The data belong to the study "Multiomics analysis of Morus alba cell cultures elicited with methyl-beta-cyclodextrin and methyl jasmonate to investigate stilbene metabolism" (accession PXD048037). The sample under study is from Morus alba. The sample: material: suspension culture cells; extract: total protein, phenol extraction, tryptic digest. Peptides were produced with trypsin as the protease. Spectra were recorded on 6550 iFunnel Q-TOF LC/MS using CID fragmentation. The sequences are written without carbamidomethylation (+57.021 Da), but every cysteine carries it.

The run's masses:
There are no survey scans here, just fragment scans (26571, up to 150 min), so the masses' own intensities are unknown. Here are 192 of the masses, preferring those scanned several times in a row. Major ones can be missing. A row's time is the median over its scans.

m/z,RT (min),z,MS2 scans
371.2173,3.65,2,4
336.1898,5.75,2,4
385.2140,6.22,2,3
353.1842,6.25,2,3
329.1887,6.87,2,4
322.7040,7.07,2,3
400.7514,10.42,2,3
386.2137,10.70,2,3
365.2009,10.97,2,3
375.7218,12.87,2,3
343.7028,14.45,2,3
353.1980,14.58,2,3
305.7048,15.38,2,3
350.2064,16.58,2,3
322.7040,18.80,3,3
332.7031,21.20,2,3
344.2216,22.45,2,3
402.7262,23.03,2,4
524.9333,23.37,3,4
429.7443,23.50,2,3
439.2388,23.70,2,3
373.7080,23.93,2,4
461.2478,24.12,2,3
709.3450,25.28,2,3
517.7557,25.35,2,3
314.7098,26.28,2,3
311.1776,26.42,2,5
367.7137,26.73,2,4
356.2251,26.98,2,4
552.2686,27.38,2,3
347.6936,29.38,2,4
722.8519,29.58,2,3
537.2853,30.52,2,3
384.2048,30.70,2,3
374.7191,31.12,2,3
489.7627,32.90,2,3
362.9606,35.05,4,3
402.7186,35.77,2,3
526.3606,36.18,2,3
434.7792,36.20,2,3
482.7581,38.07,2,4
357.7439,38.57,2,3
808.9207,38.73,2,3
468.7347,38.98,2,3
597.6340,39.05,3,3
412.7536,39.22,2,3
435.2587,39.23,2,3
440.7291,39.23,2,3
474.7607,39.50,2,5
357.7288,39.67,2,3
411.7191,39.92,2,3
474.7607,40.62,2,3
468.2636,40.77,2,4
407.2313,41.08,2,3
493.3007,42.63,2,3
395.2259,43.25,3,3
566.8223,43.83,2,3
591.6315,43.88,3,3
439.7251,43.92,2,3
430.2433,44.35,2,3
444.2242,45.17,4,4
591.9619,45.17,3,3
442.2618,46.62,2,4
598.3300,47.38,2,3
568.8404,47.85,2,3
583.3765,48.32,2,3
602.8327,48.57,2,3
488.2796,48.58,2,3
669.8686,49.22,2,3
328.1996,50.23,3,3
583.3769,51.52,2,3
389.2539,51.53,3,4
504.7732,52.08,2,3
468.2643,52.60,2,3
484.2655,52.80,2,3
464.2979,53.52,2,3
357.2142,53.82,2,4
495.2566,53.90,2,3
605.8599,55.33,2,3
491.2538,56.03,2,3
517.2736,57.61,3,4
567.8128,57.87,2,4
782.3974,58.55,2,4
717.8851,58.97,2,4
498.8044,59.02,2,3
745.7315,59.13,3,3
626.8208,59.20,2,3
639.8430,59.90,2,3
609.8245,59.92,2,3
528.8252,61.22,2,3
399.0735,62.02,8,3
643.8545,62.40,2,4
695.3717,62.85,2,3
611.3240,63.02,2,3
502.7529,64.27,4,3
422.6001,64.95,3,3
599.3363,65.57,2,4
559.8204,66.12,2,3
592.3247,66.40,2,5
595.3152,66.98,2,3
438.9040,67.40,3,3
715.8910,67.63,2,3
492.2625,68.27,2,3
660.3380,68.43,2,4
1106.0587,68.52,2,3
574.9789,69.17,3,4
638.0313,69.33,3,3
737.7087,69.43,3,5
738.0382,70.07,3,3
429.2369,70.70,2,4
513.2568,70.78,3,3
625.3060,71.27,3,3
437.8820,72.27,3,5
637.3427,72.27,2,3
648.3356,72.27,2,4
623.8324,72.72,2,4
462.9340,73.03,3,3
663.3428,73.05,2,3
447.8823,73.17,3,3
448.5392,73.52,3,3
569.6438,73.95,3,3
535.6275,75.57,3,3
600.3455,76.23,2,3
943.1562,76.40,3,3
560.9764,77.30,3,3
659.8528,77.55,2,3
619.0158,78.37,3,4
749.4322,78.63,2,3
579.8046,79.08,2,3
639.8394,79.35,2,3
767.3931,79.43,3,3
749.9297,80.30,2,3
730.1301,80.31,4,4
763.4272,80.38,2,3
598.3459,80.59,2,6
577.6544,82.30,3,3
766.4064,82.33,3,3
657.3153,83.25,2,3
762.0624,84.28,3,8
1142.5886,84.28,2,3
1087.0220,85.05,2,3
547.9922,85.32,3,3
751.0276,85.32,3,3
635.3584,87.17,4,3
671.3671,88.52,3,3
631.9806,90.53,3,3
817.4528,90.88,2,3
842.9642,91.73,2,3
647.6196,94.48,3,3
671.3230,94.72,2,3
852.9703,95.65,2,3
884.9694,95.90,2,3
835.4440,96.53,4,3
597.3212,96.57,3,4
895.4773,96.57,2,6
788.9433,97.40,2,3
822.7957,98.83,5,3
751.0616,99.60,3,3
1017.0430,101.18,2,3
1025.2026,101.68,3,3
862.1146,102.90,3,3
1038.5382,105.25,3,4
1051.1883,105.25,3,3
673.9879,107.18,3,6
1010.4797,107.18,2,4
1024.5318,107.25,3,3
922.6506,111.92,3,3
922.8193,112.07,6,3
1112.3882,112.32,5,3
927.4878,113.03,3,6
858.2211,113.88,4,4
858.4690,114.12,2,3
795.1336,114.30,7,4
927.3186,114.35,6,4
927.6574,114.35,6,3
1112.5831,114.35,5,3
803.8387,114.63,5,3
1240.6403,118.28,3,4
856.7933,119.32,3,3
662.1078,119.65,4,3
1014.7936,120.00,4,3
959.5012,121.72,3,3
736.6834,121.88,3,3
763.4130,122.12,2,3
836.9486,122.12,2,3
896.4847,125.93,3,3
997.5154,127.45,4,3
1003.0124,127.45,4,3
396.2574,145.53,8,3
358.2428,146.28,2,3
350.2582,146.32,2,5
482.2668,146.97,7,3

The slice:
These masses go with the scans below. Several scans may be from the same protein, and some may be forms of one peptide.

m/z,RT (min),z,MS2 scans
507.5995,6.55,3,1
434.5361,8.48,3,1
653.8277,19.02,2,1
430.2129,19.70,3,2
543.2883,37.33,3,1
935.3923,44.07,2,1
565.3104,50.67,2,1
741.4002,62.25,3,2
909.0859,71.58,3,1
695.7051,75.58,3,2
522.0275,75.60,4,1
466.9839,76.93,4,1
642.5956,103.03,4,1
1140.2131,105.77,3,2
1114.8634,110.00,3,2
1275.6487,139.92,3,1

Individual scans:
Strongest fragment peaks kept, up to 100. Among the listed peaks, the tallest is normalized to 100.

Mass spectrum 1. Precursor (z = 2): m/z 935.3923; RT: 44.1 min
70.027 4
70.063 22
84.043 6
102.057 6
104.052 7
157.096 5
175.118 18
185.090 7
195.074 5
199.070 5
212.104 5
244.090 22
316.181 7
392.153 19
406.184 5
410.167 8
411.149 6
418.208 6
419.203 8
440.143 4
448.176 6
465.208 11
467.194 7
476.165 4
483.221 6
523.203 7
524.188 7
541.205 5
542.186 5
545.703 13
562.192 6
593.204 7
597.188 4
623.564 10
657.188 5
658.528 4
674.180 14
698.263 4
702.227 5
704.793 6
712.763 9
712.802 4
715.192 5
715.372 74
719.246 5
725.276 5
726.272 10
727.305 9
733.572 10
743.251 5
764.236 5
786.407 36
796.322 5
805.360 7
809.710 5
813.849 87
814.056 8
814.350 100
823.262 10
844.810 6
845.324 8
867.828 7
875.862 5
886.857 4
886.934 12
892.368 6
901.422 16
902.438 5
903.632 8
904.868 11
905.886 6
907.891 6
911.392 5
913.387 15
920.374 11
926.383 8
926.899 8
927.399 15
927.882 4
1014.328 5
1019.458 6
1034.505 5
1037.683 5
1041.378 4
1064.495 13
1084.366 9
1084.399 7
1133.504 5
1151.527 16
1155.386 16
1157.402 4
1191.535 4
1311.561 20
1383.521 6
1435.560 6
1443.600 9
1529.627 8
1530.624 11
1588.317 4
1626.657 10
Peak assignments: y14++ iso1 at 814.350, y14++ at 813.849, y6+ at 715.372, y7+ at 786.407, b2+ at 244.090, imm(P) at 70.063, y11+ at 1311.561, y1+ at 175.118, y8+ at 901.422, b10+ at 1155.386, y10+ at 1151.527, y9+ at 1064.495, y13+ iso1 at 1530.624, y14+ at 1626.657, b9+ at 1084.366, b4-H2O+ at 410.167, precursor-H2O++ at 926.383, y13+ at 1529.627, imm(M) at 104.052, internal PS at 185.090, b4-NH3+ at 411.149, y3+ at 418.208, b13-NH3+ at 1435.560, imm(E-H2O) at 84.043, a1+ at 102.057, b5-NH3+ at 542.186, internal PS-CO at 157.096, b5-H2O+ at 541.205, b6-NH3+ at 702.227, b6+ at 719.246, y10-H2O+ at 1133.504, y12-H2O++ at 712.802
Potential peptides:
- ENPSMCSYDAPSINER | 0.99

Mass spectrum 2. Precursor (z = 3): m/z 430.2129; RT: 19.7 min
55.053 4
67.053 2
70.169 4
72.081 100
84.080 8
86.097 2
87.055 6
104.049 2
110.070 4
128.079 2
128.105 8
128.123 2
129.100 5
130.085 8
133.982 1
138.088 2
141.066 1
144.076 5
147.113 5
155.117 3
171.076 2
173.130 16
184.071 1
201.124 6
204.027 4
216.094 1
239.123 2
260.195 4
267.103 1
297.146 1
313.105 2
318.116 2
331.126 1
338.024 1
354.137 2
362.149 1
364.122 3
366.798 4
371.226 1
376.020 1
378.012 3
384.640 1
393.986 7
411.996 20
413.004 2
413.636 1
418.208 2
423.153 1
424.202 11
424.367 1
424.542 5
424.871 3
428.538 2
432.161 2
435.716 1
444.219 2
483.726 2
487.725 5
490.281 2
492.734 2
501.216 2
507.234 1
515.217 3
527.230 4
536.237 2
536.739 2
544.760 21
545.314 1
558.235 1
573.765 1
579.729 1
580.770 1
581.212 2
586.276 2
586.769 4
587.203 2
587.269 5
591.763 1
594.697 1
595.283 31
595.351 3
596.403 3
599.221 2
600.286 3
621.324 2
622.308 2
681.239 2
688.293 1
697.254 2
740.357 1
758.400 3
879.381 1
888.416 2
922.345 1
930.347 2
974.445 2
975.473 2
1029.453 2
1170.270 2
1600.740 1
Peak assignments: imm(V) at 72.081, y10++ at 595.283, y9++ at 544.760, a2+ at 173.130, precursor-H2O+++ at 424.202, imm(K-NH3) at 84.080, y1-NH3+ at 130.085, imm(N) at 87.055, b2+ at 201.124, precursor-NH3+++ at 424.542, y8++ at 487.725, y10-NH3++ iso1 at 587.269, y1+ at 147.113, y2+ at 260.195, imm(H) at 110.070, y10-NH3++ at 586.769, y6+ at 758.400, b9++ at 515.217, y9-NH3++ iso1 at 536.739, imm(L/I) at 86.097, y9-NH3++ at 536.237, y4+ at 490.281, y10-H2O++ at 586.276, y7++ at 444.219, y5+ at 621.324, y8+ at 974.445, internal SEH at 354.137, internal NSE at 331.126, y3-H2O+ at 371.226
Potential peptides:
- VTNSEHMTELK | 0.99

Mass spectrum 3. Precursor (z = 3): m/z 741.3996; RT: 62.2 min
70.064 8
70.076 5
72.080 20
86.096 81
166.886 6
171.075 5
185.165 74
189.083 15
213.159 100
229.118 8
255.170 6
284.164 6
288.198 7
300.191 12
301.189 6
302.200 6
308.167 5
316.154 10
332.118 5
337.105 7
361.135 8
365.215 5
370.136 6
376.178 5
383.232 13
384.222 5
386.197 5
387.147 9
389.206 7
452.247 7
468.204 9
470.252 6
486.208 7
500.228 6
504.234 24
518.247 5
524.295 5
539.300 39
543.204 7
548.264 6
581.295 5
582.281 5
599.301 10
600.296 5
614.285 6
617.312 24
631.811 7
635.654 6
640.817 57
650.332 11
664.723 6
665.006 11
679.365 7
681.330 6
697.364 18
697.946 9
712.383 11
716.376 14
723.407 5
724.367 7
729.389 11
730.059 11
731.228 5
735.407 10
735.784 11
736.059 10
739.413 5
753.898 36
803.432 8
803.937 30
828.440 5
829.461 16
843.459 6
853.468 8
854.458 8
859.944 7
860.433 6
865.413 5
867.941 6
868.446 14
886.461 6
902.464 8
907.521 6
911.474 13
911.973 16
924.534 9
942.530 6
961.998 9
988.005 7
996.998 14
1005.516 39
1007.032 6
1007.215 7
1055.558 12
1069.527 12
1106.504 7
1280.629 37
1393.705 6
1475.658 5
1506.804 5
Peak assignments: b2+ at 213.159, imm(L/I) at 86.096, a2+ at 185.165, y12++ at 640.817, y19++ at 1005.516, y5+ at 539.300, y12+ at 1280.629, y14++ at 753.898, b6+ at 617.312, imm(V) at 72.080, y13++ at 697.364, b8+ at 829.461, y17++ iso1 at 911.973, b7+ at 716.376, y19-NH3++ at 996.998, y17++ at 911.474, b4-H2O+ at 383.232, b3+ at 300.191, y10+ at 1069.527, b6-H2O+ at 599.301, precursor-H2O+++ at 735.407, y18++ at 961.998, b9-H2O+ at 924.534, internal EV at 229.118, imm(P) at 70.064, y17-H2O++ at 902.464, y8+ at 853.468, y15++ at 803.432, y12-H2O++ at 631.811, y2+ at 288.198, y13+ at 1393.705, y16++ at 867.941, b5-H2O+ at 470.252, b9+ at 942.530, internal GHL at 308.167, y7+ at 739.413, y14+ at 1506.804
Potential peptides:
- LVSTSEVILPNSENTVGGHLR | 0.99

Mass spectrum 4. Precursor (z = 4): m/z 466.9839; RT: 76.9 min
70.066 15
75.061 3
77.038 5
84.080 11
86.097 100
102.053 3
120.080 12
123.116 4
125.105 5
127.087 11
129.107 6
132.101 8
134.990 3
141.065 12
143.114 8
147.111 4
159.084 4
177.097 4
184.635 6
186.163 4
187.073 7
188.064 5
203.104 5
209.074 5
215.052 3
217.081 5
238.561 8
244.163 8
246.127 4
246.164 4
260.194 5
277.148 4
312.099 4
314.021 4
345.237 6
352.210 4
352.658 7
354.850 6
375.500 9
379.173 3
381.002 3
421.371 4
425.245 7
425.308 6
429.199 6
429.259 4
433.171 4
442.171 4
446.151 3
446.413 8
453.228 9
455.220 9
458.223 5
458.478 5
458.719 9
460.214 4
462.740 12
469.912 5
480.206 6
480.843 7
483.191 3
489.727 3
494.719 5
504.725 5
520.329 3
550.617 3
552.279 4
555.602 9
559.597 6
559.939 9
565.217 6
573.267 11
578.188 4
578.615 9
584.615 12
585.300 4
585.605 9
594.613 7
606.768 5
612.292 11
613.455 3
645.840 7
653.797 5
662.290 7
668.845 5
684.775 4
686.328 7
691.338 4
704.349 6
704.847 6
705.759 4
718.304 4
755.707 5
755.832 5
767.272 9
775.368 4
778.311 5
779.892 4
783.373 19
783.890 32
Peak assignments: none made
Potential peptides: not identified

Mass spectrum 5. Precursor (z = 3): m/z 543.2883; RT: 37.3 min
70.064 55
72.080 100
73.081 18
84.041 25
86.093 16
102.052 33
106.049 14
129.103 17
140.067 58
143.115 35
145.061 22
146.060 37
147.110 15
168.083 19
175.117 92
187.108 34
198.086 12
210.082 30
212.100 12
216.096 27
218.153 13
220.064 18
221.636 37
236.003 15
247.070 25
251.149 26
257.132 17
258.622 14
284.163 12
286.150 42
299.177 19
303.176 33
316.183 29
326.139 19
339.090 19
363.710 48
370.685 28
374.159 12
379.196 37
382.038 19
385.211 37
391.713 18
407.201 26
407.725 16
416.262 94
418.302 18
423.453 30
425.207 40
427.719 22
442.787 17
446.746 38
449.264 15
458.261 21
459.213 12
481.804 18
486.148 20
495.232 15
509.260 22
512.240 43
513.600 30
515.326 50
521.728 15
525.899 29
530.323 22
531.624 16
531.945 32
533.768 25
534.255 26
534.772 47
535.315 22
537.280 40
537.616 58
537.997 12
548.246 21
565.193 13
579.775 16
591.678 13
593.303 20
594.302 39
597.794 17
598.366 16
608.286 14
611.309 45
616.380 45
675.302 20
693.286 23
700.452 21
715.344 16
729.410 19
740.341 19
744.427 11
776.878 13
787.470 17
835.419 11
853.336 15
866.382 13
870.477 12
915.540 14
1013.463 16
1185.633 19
Peak assignments: imm(V) at 72.080, y3+ at 416.262, y1+ at 175.117, precursor-NH3+++ at 537.616, imm(P) at 70.064, y4+ at 515.326, y6-H2O++ at 363.710, b6+ at 611.309, y5+ at 616.380, b5+ at 512.240, y2-NH3+ at 286.150, precursor-H2O+++ at 537.280, b4+ at 425.207, y2+ at 303.176, b4-H2O+ at 407.201, y9++ at 509.260, b6-H2O+ at 593.303, y11-H2O+ at 1185.633, b7+ at 740.341, b3+ at 326.139, y5-H2O+ at 598.366, y7-NH3++ at 407.725, imm(L/I) at 86.093, b9-H2O+ at 866.382, y8-H2O+ at 870.477, b2+ at 212.100, y6+ at 744.427
Potential peptides:
- PNNVSVEGSQTVIQR | 0.99

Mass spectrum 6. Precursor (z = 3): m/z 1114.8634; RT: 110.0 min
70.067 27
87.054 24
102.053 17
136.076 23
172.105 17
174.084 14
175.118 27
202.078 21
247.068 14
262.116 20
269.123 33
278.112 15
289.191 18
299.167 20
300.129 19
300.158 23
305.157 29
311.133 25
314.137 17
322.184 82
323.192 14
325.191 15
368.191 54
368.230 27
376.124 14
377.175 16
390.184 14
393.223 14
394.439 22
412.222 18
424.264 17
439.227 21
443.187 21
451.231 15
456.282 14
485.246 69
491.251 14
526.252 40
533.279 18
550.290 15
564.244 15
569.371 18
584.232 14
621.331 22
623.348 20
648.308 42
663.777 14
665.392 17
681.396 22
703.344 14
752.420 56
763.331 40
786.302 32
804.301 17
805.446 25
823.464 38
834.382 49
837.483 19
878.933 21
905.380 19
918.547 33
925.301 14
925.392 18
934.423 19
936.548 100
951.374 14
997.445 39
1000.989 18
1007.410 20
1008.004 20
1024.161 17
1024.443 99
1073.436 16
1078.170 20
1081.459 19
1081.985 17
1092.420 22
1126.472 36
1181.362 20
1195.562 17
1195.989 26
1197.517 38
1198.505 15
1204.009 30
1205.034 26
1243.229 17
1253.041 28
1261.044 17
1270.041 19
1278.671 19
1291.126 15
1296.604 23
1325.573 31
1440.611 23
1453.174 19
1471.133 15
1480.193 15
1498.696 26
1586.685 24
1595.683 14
Peak assignments: b11+ at 936.548, y16++ at 1024.443, y2+ at 322.184, y3+ at 485.246, b9+ at 752.420, b5+ at 368.191, y6+ at 834.382, y4+ at 648.308, y5+ at 763.331, b7+ at 526.252, y7+ at 997.445, y9+ at 1197.517, b10+ at 823.464, y8+ at 1126.472, b11-H2O+ at 918.547, b4+ at 269.123, y10+ at 1325.573, y20++ at 1204.009, y2-NH3+ at 305.157, imm(P) at 70.067, y1+ at 175.118, b10-H2O+ at 805.446, y12+ at 1586.685, a2+ at 87.054, imm(Y) at 136.076, b8-H2O+ at 621.331, b6+ at 439.227, internal NQAE at 443.187, internal FN at 262.116, b15-NH3+ at 1278.671, y17++ at 1081.459, imm(E) at 102.053, internal NY at 278.112
Potential peptides:
- GGPGVASILAIGTSNPSNYFNQAEYADYYFR | 0.99

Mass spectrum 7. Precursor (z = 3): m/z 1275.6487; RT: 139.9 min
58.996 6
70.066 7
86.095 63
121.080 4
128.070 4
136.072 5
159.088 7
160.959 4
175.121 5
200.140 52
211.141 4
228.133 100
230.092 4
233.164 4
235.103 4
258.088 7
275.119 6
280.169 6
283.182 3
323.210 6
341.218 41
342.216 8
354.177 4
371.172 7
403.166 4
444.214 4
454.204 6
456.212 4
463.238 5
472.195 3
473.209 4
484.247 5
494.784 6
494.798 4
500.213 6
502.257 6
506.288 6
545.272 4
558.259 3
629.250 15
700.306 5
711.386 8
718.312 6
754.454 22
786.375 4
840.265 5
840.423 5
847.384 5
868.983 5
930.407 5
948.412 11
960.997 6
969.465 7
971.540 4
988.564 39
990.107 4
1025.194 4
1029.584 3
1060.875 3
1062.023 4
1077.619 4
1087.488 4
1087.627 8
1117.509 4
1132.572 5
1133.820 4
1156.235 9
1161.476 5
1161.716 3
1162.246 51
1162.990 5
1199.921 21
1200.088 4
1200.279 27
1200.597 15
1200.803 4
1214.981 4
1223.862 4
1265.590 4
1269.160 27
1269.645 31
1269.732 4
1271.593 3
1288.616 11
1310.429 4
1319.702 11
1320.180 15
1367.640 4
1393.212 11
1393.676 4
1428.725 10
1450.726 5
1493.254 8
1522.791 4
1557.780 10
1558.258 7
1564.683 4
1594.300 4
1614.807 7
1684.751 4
Peak assignments: b2+ at 228.133, imm(L/I) at 86.095, a2+ at 200.140, b3+ at 341.218, y10+ at 988.564, precursor-H2O+++ at 1269.645, y23++ at 1269.160, y8+ at 754.454, y24++ at 1319.702, b11+ at 1288.616, y25++ at 1393.212, y28++ at 1557.780, y26++ at 1428.725, y11+ at 1087.627, b6+ at 711.386, y27++ at 1493.254, imm(P) at 70.066, internal LPC at 371.172, internal PC at 258.088, b8+ at 969.465, y17++ at 960.997, y10++ at 494.784, internal PCLE at 500.213, b3-H2O+ at 323.210, y1+ at 175.121, b7+ at 840.423, internal CLE at 403.166, internal LP at 211.141, y10-NH3+ at 971.540, internal PGGAA at 354.177, b12-H2O+ at 1367.640, b11-NH3+ at 1271.593
Potential peptides:
- NILPCLEEAFTPFGISDWNSLFWVPHPGGAAILR | 0.90

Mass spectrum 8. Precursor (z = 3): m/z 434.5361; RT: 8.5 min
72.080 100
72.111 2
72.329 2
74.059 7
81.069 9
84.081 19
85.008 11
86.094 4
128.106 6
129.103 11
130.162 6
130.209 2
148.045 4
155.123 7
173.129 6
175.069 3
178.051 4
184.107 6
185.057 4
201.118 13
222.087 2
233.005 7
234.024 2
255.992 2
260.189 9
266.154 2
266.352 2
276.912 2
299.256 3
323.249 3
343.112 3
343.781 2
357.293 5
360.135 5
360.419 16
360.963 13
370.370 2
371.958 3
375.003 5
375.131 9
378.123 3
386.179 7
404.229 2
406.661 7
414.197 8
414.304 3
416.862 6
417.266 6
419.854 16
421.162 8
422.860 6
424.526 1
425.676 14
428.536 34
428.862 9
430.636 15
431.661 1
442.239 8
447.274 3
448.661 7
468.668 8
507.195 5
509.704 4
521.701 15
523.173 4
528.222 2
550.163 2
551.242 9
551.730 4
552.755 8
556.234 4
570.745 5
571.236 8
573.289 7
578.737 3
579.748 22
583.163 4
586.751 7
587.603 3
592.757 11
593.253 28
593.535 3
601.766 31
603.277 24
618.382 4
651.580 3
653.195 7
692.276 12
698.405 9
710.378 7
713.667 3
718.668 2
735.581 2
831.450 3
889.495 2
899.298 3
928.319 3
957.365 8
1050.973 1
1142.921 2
Peak assignments: imm(V) at 72.080, precursor-H2O+++ at 428.536, y10++ at 601.766, y10-NH3++ at 593.253, imm(K-NH3) at 84.081, b9++ at 521.701, y1-H2O+ at 129.103, y10-H2O++ at 592.757, precursor-NH3+++ at 428.862, y9++ at 551.242, b8-NH3++ at 448.661, b7++ at 406.661, y1++ at 74.059, y6++ at 386.179, a2+ at 173.129, imm(L/I) at 86.094, y5+ at 618.382
Potential peptides:
- VTNSEDKTELK plus a calcium ion in place of two protons (+37.947 Da), site not determined | 0.90

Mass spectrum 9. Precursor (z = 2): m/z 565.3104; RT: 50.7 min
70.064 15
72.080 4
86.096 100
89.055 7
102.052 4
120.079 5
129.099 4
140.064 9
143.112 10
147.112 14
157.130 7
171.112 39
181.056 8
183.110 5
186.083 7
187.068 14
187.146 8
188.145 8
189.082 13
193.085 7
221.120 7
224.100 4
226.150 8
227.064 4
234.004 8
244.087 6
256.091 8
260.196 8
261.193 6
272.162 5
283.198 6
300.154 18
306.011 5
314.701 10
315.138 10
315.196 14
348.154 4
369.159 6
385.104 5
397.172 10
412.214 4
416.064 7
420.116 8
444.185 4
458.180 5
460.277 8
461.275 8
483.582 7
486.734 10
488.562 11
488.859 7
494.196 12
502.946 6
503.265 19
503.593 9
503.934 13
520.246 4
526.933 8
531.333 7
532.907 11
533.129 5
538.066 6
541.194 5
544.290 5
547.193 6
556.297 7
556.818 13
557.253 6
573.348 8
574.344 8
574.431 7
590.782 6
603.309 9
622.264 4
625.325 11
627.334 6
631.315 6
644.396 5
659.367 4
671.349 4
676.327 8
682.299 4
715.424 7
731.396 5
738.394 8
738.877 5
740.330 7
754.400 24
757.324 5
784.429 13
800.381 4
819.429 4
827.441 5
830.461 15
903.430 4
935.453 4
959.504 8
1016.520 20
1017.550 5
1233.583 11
Peak assignments: imm(L/I) at 86.096, b2+ at 171.112, y10+ at 1016.520, b3+ at 300.154, y8+ at 830.461, y1+ at 147.112, b4-H2O+ at 397.172, y2+ at 260.196, y4+ at 460.277, y9+ at 959.504, precursor-H2O++ at 556.297, y7+ at 715.424, b6+ at 557.253, y6+ at 644.396, a3+ at 272.162
Potential peptides:
- LGES[Formyl]AAIEALK | 0.45
- LGES[Formyl]AAIEAIK | 0.45
Leucine and isoleucine cannot be told apart here.

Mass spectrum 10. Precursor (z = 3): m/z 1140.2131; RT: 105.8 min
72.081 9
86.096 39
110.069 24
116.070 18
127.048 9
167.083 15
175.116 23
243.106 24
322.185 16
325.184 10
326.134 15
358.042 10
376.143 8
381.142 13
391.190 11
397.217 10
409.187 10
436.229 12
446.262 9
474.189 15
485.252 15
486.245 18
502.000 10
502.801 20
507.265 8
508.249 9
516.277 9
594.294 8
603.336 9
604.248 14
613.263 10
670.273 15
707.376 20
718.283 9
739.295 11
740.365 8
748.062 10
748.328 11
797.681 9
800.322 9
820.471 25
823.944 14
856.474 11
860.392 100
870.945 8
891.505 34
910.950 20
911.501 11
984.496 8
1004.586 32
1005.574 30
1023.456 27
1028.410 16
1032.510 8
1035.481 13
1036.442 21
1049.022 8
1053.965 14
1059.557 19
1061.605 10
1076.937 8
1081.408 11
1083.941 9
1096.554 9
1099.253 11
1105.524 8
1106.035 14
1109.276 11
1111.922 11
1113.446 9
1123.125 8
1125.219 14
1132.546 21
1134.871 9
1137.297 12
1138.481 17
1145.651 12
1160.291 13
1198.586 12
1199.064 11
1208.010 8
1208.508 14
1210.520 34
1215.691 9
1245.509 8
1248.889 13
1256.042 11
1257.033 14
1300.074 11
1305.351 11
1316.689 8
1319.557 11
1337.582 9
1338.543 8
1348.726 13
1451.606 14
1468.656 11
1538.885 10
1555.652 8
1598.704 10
Peak assignments: none made
Potential peptides: unidentified

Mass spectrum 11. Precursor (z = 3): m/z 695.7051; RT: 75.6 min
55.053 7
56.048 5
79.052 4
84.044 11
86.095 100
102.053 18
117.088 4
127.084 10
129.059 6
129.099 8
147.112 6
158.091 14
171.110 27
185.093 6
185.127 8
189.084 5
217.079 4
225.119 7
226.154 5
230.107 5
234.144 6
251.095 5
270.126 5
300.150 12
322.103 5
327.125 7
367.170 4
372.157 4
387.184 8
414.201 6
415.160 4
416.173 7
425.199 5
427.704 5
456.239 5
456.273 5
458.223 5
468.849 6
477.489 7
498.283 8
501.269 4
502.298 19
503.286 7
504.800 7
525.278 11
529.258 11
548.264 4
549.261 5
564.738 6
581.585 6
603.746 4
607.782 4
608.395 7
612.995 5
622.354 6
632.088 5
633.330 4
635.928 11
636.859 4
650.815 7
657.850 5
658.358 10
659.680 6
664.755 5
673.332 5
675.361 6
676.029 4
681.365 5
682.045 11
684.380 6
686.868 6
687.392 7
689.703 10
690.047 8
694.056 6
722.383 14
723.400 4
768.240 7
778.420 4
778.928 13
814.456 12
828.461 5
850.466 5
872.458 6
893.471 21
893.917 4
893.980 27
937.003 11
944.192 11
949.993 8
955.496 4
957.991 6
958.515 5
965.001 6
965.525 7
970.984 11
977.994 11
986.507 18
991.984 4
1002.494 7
Peak assignments: imm(L/I) at 86.095, y16++ iso1 at 893.980, b2+ at 171.110, y16++ at 893.471, y4+ at 502.298, y18++ at 986.507, y12++ at 722.383, y13++ at 778.928, b3+ at 300.150, y14++ at 814.456, b6+ at 529.258, y18-NH3++ at 977.994, imm(E-H2O) at 84.044, precursor-H2O+++ at 689.703, b4+ at 387.184, y8+ at 1002.494, y6+ at 687.392, y2+ at 234.144, y10++ at 622.354, y17++ at 957.991, y1+ at 147.112, b5+ at 458.223, y11++ at 657.850, b10+ at 955.496
Potential peptides:
- LGESAAIEALKEWGQPK[Carbamyl]SK | 0.45
- LGESAAIEAIKEWGQPK[Carbamyl]SK | 0.45
- something else | 0.10
Leucine and isoleucine cannot be told apart here.

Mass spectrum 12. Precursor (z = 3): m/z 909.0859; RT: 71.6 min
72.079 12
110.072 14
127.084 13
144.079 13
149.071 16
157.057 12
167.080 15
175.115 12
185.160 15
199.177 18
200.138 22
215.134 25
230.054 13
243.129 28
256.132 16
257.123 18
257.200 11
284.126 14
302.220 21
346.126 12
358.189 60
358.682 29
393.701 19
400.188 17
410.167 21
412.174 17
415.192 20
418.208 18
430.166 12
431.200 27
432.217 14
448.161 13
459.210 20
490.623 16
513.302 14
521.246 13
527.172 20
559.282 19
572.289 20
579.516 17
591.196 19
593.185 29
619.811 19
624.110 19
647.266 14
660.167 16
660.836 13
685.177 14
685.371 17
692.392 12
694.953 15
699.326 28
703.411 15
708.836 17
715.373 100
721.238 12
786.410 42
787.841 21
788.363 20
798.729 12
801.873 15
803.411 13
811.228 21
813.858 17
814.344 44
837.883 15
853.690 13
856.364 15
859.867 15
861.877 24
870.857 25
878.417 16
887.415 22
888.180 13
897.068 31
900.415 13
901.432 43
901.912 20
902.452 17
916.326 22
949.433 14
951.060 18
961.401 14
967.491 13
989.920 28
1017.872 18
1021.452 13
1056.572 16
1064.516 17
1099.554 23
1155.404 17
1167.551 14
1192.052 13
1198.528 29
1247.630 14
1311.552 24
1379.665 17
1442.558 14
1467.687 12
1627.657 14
Compared with scan 1, this peptide measures about 855.47 Da heavier. Recurring here: scan 1's y3+, y6+, y7+, y8+, y9+, y11+ and y14++. Moved by the same mass: scan 1's b2+ to 1099.554 (b9+ here).
Peak assignments: y6+ at 715.373, y6++ at 358.189, y8+ at 901.432, y7+ at 786.410, b12-NH3++ at 699.326, y15++ at 870.857, y11+ at 1311.552, y15-H2O++ at 861.877, b9+ at 1099.554, b4+ at 459.210, internal K[Carbamyl]EN at 415.192, b5+ at 572.289, y7++ at 393.701, y3+ at 418.208, b6+ at 685.371, y14++ at 813.858, y3-H2O+ at 400.188, y9+ at 1064.516, internal DILK[Carbamyl] at 513.302, b16-H2O++ at 961.401, b8-H2O+ at 967.491
Potential peptides:
- LTEDILK[Carbamyl]ENPSMCSYDAPSINER | 0.90

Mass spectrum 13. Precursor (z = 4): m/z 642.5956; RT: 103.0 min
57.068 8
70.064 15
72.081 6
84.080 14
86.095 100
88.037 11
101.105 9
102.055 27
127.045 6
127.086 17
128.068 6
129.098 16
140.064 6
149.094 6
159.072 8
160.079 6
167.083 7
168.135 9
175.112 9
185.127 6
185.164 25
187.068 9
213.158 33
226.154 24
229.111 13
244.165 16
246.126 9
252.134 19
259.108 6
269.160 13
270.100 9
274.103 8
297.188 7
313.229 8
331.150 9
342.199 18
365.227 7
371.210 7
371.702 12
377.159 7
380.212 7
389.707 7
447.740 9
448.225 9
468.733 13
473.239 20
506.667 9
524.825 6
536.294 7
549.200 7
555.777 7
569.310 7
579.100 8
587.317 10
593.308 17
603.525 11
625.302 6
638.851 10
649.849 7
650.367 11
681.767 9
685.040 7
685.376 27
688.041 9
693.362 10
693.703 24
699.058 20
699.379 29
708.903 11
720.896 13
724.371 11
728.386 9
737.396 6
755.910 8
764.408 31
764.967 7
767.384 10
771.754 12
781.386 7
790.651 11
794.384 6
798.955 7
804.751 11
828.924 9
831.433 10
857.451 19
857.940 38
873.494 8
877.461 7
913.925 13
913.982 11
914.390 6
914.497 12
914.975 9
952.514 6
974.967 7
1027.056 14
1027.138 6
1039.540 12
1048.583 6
Peak assignments: imm(L/I) at 86.095, b2+ at 213.158, y14++ at 764.408, y12++ at 685.376, imm(E) at 102.055, a2+ at 185.164, y2-H2O+ at 226.154, b4+ at 473.239, y19+++ at 699.058, y16++ at 857.451, b3+ at 342.199, y10++ at 593.308, y2+ at 244.165, imm(P) at 70.064, imm(K-NH3) at 84.080, y13++ at 720.896, y9-NH3+ at 1039.540, b6-NH3+ at 724.371, y17++ at 913.982, y15++ at 828.924, b8-NH3++ at 447.740, y14-NH3++ at 755.910, internal GES at 274.103, y11++ at 649.849, b10-NH3++ at 555.777, imm(V) at 72.081
Potential peptides:
- IVEMPK[Carbamyl]LGESAAIEALKEWGQPK | 0.45
- LVEMPK[Carbamyl]LGESAAIEAIKEWGQPK | 0.45
Leucine and isoleucine cannot be told apart here.

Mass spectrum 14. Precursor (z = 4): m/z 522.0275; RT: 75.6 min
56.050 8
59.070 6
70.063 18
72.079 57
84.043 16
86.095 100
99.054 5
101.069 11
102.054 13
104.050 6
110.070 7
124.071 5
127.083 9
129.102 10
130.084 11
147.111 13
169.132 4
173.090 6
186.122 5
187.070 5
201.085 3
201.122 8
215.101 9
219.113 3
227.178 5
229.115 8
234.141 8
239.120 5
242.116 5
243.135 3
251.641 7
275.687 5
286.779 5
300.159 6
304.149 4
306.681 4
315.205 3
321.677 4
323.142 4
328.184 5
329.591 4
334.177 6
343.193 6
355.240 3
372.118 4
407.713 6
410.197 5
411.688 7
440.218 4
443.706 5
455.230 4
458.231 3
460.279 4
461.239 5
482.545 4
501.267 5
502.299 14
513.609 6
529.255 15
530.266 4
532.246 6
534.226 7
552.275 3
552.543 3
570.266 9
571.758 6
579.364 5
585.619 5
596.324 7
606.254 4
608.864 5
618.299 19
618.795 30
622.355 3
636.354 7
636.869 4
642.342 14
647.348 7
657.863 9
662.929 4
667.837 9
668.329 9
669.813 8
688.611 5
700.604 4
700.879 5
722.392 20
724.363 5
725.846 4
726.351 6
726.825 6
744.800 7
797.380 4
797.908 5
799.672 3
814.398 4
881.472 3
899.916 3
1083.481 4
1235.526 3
Peak assignments: imm(L/I) at 86.095, y12++ at 722.392, imm(P) at 70.063, imm(E-H2O) at 84.043, b6+ at 529.255, b7+ at 642.342, y4+ at 502.299, imm(E) at 102.054, y1+ at 147.111, y1-NH3+ at 130.084, y1-H2O+ at 129.102, y11++ at 657.863, y2+ at 234.141, b3+ at 300.159, a6+ at 501.267, b5-H2O+ at 440.218, y5-H2O++ at 306.681, y10++ at 622.355, b5+ at 458.231, y4-NH3++ at 243.135
Potential peptides:
- LGESAAIEALKEWGQPK[Carbamyl]SK | 0.45
- LGESAAIEAIKEWGQPK[Carbamyl]SK | 0.45
Leucine and isoleucine cannot be told apart here.

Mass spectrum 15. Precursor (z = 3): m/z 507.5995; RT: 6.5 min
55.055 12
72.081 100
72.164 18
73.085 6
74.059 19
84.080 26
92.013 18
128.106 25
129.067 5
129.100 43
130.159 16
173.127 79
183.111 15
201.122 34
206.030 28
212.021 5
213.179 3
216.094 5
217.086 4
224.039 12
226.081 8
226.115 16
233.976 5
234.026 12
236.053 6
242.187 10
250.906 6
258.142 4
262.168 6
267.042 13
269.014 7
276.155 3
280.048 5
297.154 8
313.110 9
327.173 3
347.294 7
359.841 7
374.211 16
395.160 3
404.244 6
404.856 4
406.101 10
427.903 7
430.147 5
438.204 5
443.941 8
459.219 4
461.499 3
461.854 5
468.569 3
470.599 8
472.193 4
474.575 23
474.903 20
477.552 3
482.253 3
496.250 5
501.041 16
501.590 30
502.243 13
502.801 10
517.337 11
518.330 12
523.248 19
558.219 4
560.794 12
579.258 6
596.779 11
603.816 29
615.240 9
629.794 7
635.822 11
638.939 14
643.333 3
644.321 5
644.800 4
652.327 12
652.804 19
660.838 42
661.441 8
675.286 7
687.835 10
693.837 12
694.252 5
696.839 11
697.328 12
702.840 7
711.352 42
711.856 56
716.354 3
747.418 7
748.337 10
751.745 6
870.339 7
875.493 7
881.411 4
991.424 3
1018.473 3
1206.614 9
Compared with scan 8, this peptide measures about 219.19 Da heavier. Recurring here: that scan's y1++. Shifted by that mass, divided by the ion's charge: scan 8's y9++ to 660.838 (y11++ here), y10++ to 711.352 (y12++ here).
Peak assignments: imm(V) at 72.081, a2+ at 173.127, y12++ iso1 at 711.856, y1-H2O+ at 129.100, y11++ at 660.838, y12++ at 711.352, b2+ at 201.122, precursor-H2O+++ at 501.590, y10++ at 603.816, imm(K-NH3) at 84.080, y12+++ at 474.575, y1++ at 74.059, y6++ at 374.211, b2-H2O+ at 183.111, y11-NH3++ at 652.327, y4+ at 517.337, b12++ at 687.835, y10+ at 1206.614, b3-H2O+ at 297.154, y6+ at 747.418, y12-NH3++ at 702.840, y3+ at 404.244, imm(V) iso1 at 73.085, b8++ at 438.204, y2-H2O+ at 258.142, y2+ at 276.155
Potential peptides:
- VTNSEDKTELKEK | 0.99

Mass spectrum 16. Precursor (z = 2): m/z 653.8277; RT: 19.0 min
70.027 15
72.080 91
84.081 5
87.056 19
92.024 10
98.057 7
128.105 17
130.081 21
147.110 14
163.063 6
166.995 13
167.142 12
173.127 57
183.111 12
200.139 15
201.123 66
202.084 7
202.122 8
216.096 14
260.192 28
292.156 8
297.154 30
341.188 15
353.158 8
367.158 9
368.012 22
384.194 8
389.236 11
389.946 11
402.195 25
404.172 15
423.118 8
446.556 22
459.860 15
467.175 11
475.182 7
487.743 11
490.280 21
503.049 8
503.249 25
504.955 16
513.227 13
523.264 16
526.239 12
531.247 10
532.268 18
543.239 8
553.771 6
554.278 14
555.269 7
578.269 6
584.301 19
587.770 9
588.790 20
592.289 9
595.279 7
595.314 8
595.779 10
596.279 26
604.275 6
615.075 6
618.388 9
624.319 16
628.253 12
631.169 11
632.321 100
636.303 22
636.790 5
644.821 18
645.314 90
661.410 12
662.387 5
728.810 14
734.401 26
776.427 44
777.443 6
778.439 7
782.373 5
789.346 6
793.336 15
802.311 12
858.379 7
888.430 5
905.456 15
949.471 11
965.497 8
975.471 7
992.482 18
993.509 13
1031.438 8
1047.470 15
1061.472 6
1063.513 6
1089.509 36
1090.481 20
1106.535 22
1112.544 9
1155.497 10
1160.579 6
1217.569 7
Compared with scan 15, this peptide measures about 214.14 Da lighter. Shared peaks include scan 15's b2+. Moved by the same mass, divided by the ion's charge: scan 15's y10+ to 992.482 (y8+ here), y11++ to 553.771 (y9++ here).
Peak assignments: imm(V) at 72.080, precursor-NH3++ at 645.314, b2+ at 201.123, a2+ at 173.127, y6+ at 776.427, y9-NH3+ at 1089.509, b3-H2O+ at 297.154, y2+ at 260.192, b4+ at 402.195, a5+ at 503.249, y9+ at 1106.535, y4+ at 490.280, imm(N) at 87.056, precursor-H2O++ at 644.821, y8+ at 992.482, y7+ at 905.456, b9+ at 1047.470, y1+ at 147.110, internal TN at 216.096, b5-H2O+ at 513.227, b2-H2O+ at 183.111, b6-H2O+ at 628.253, y8-H2O++ at 487.743, y3+ at 389.236, b5+ at 531.247, y10-NH3++ at 595.779, b4-H2O+ at 384.194, y10-H2O++ at 595.279, y8-NH3+ at 975.471, y9++ at 553.771, y7-NH3+ at 888.430, imm(K-NH3) at 84.081
Potential peptides:
- VTNSEDK[Carbamyl]TELK | 0.80
- something else | 0.20

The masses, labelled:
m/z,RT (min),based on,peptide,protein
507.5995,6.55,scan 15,VTNSEDKTELKEK,STS4
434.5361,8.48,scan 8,"VTNSEDKTELK, carrying a calcium ion in place of two protons (+37.947 Da) at an undetermined site",STS4
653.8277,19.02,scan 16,VTNSEDK[Carbamyl]TELK (uncertain),"STS4, if the peptide is right"
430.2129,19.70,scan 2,VTNSEHMTELK,a variant or close relative of STS4
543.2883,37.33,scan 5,PNNVSVEGSQTVIQR,STS4
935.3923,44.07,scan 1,ENPSMCSYDAPSINER,STS4
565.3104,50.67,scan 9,LGES[Formyl]AAIEALK (I or L uncertain),STS4
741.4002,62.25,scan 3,LVSTSEVILPNSENTVGGHLR,a variant or close relative of STS4
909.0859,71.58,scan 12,LTEDILK[Carbamyl]ENPSMCSYDAPSINER,STS4
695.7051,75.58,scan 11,LGESAAIEALKEWGQPK[Carbamyl]SK (I or L uncertain),STS4
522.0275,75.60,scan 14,LGESAAIEALKEWGQPK[Carbamyl]SK (I or L uncertain),STS4
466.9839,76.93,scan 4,no label,-
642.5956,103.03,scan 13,IVEMPK[Carbamyl]LGESAAIEALKEWGQPK (I or L uncertain),STS4
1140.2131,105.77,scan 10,no label,-
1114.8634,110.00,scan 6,GGPGVASILAIGTSNPSNYFNQAEYADYYFR,a variant or close relative of STS4
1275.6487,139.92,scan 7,NILPCLEEAFTPFGISDWNSLFWVPHPGGAAILR,a variant or close relative of STS4

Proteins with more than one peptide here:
- Scans 1, 2, 3, 5, 6, 7, 8, 9, 11, 12, 13, 14 and 15: 12 peptides of Stilbene synthase 4 (STS4, A0A1B2LQU7, Morus notabilis) or of its close relatives. Scan 16 may belong here too.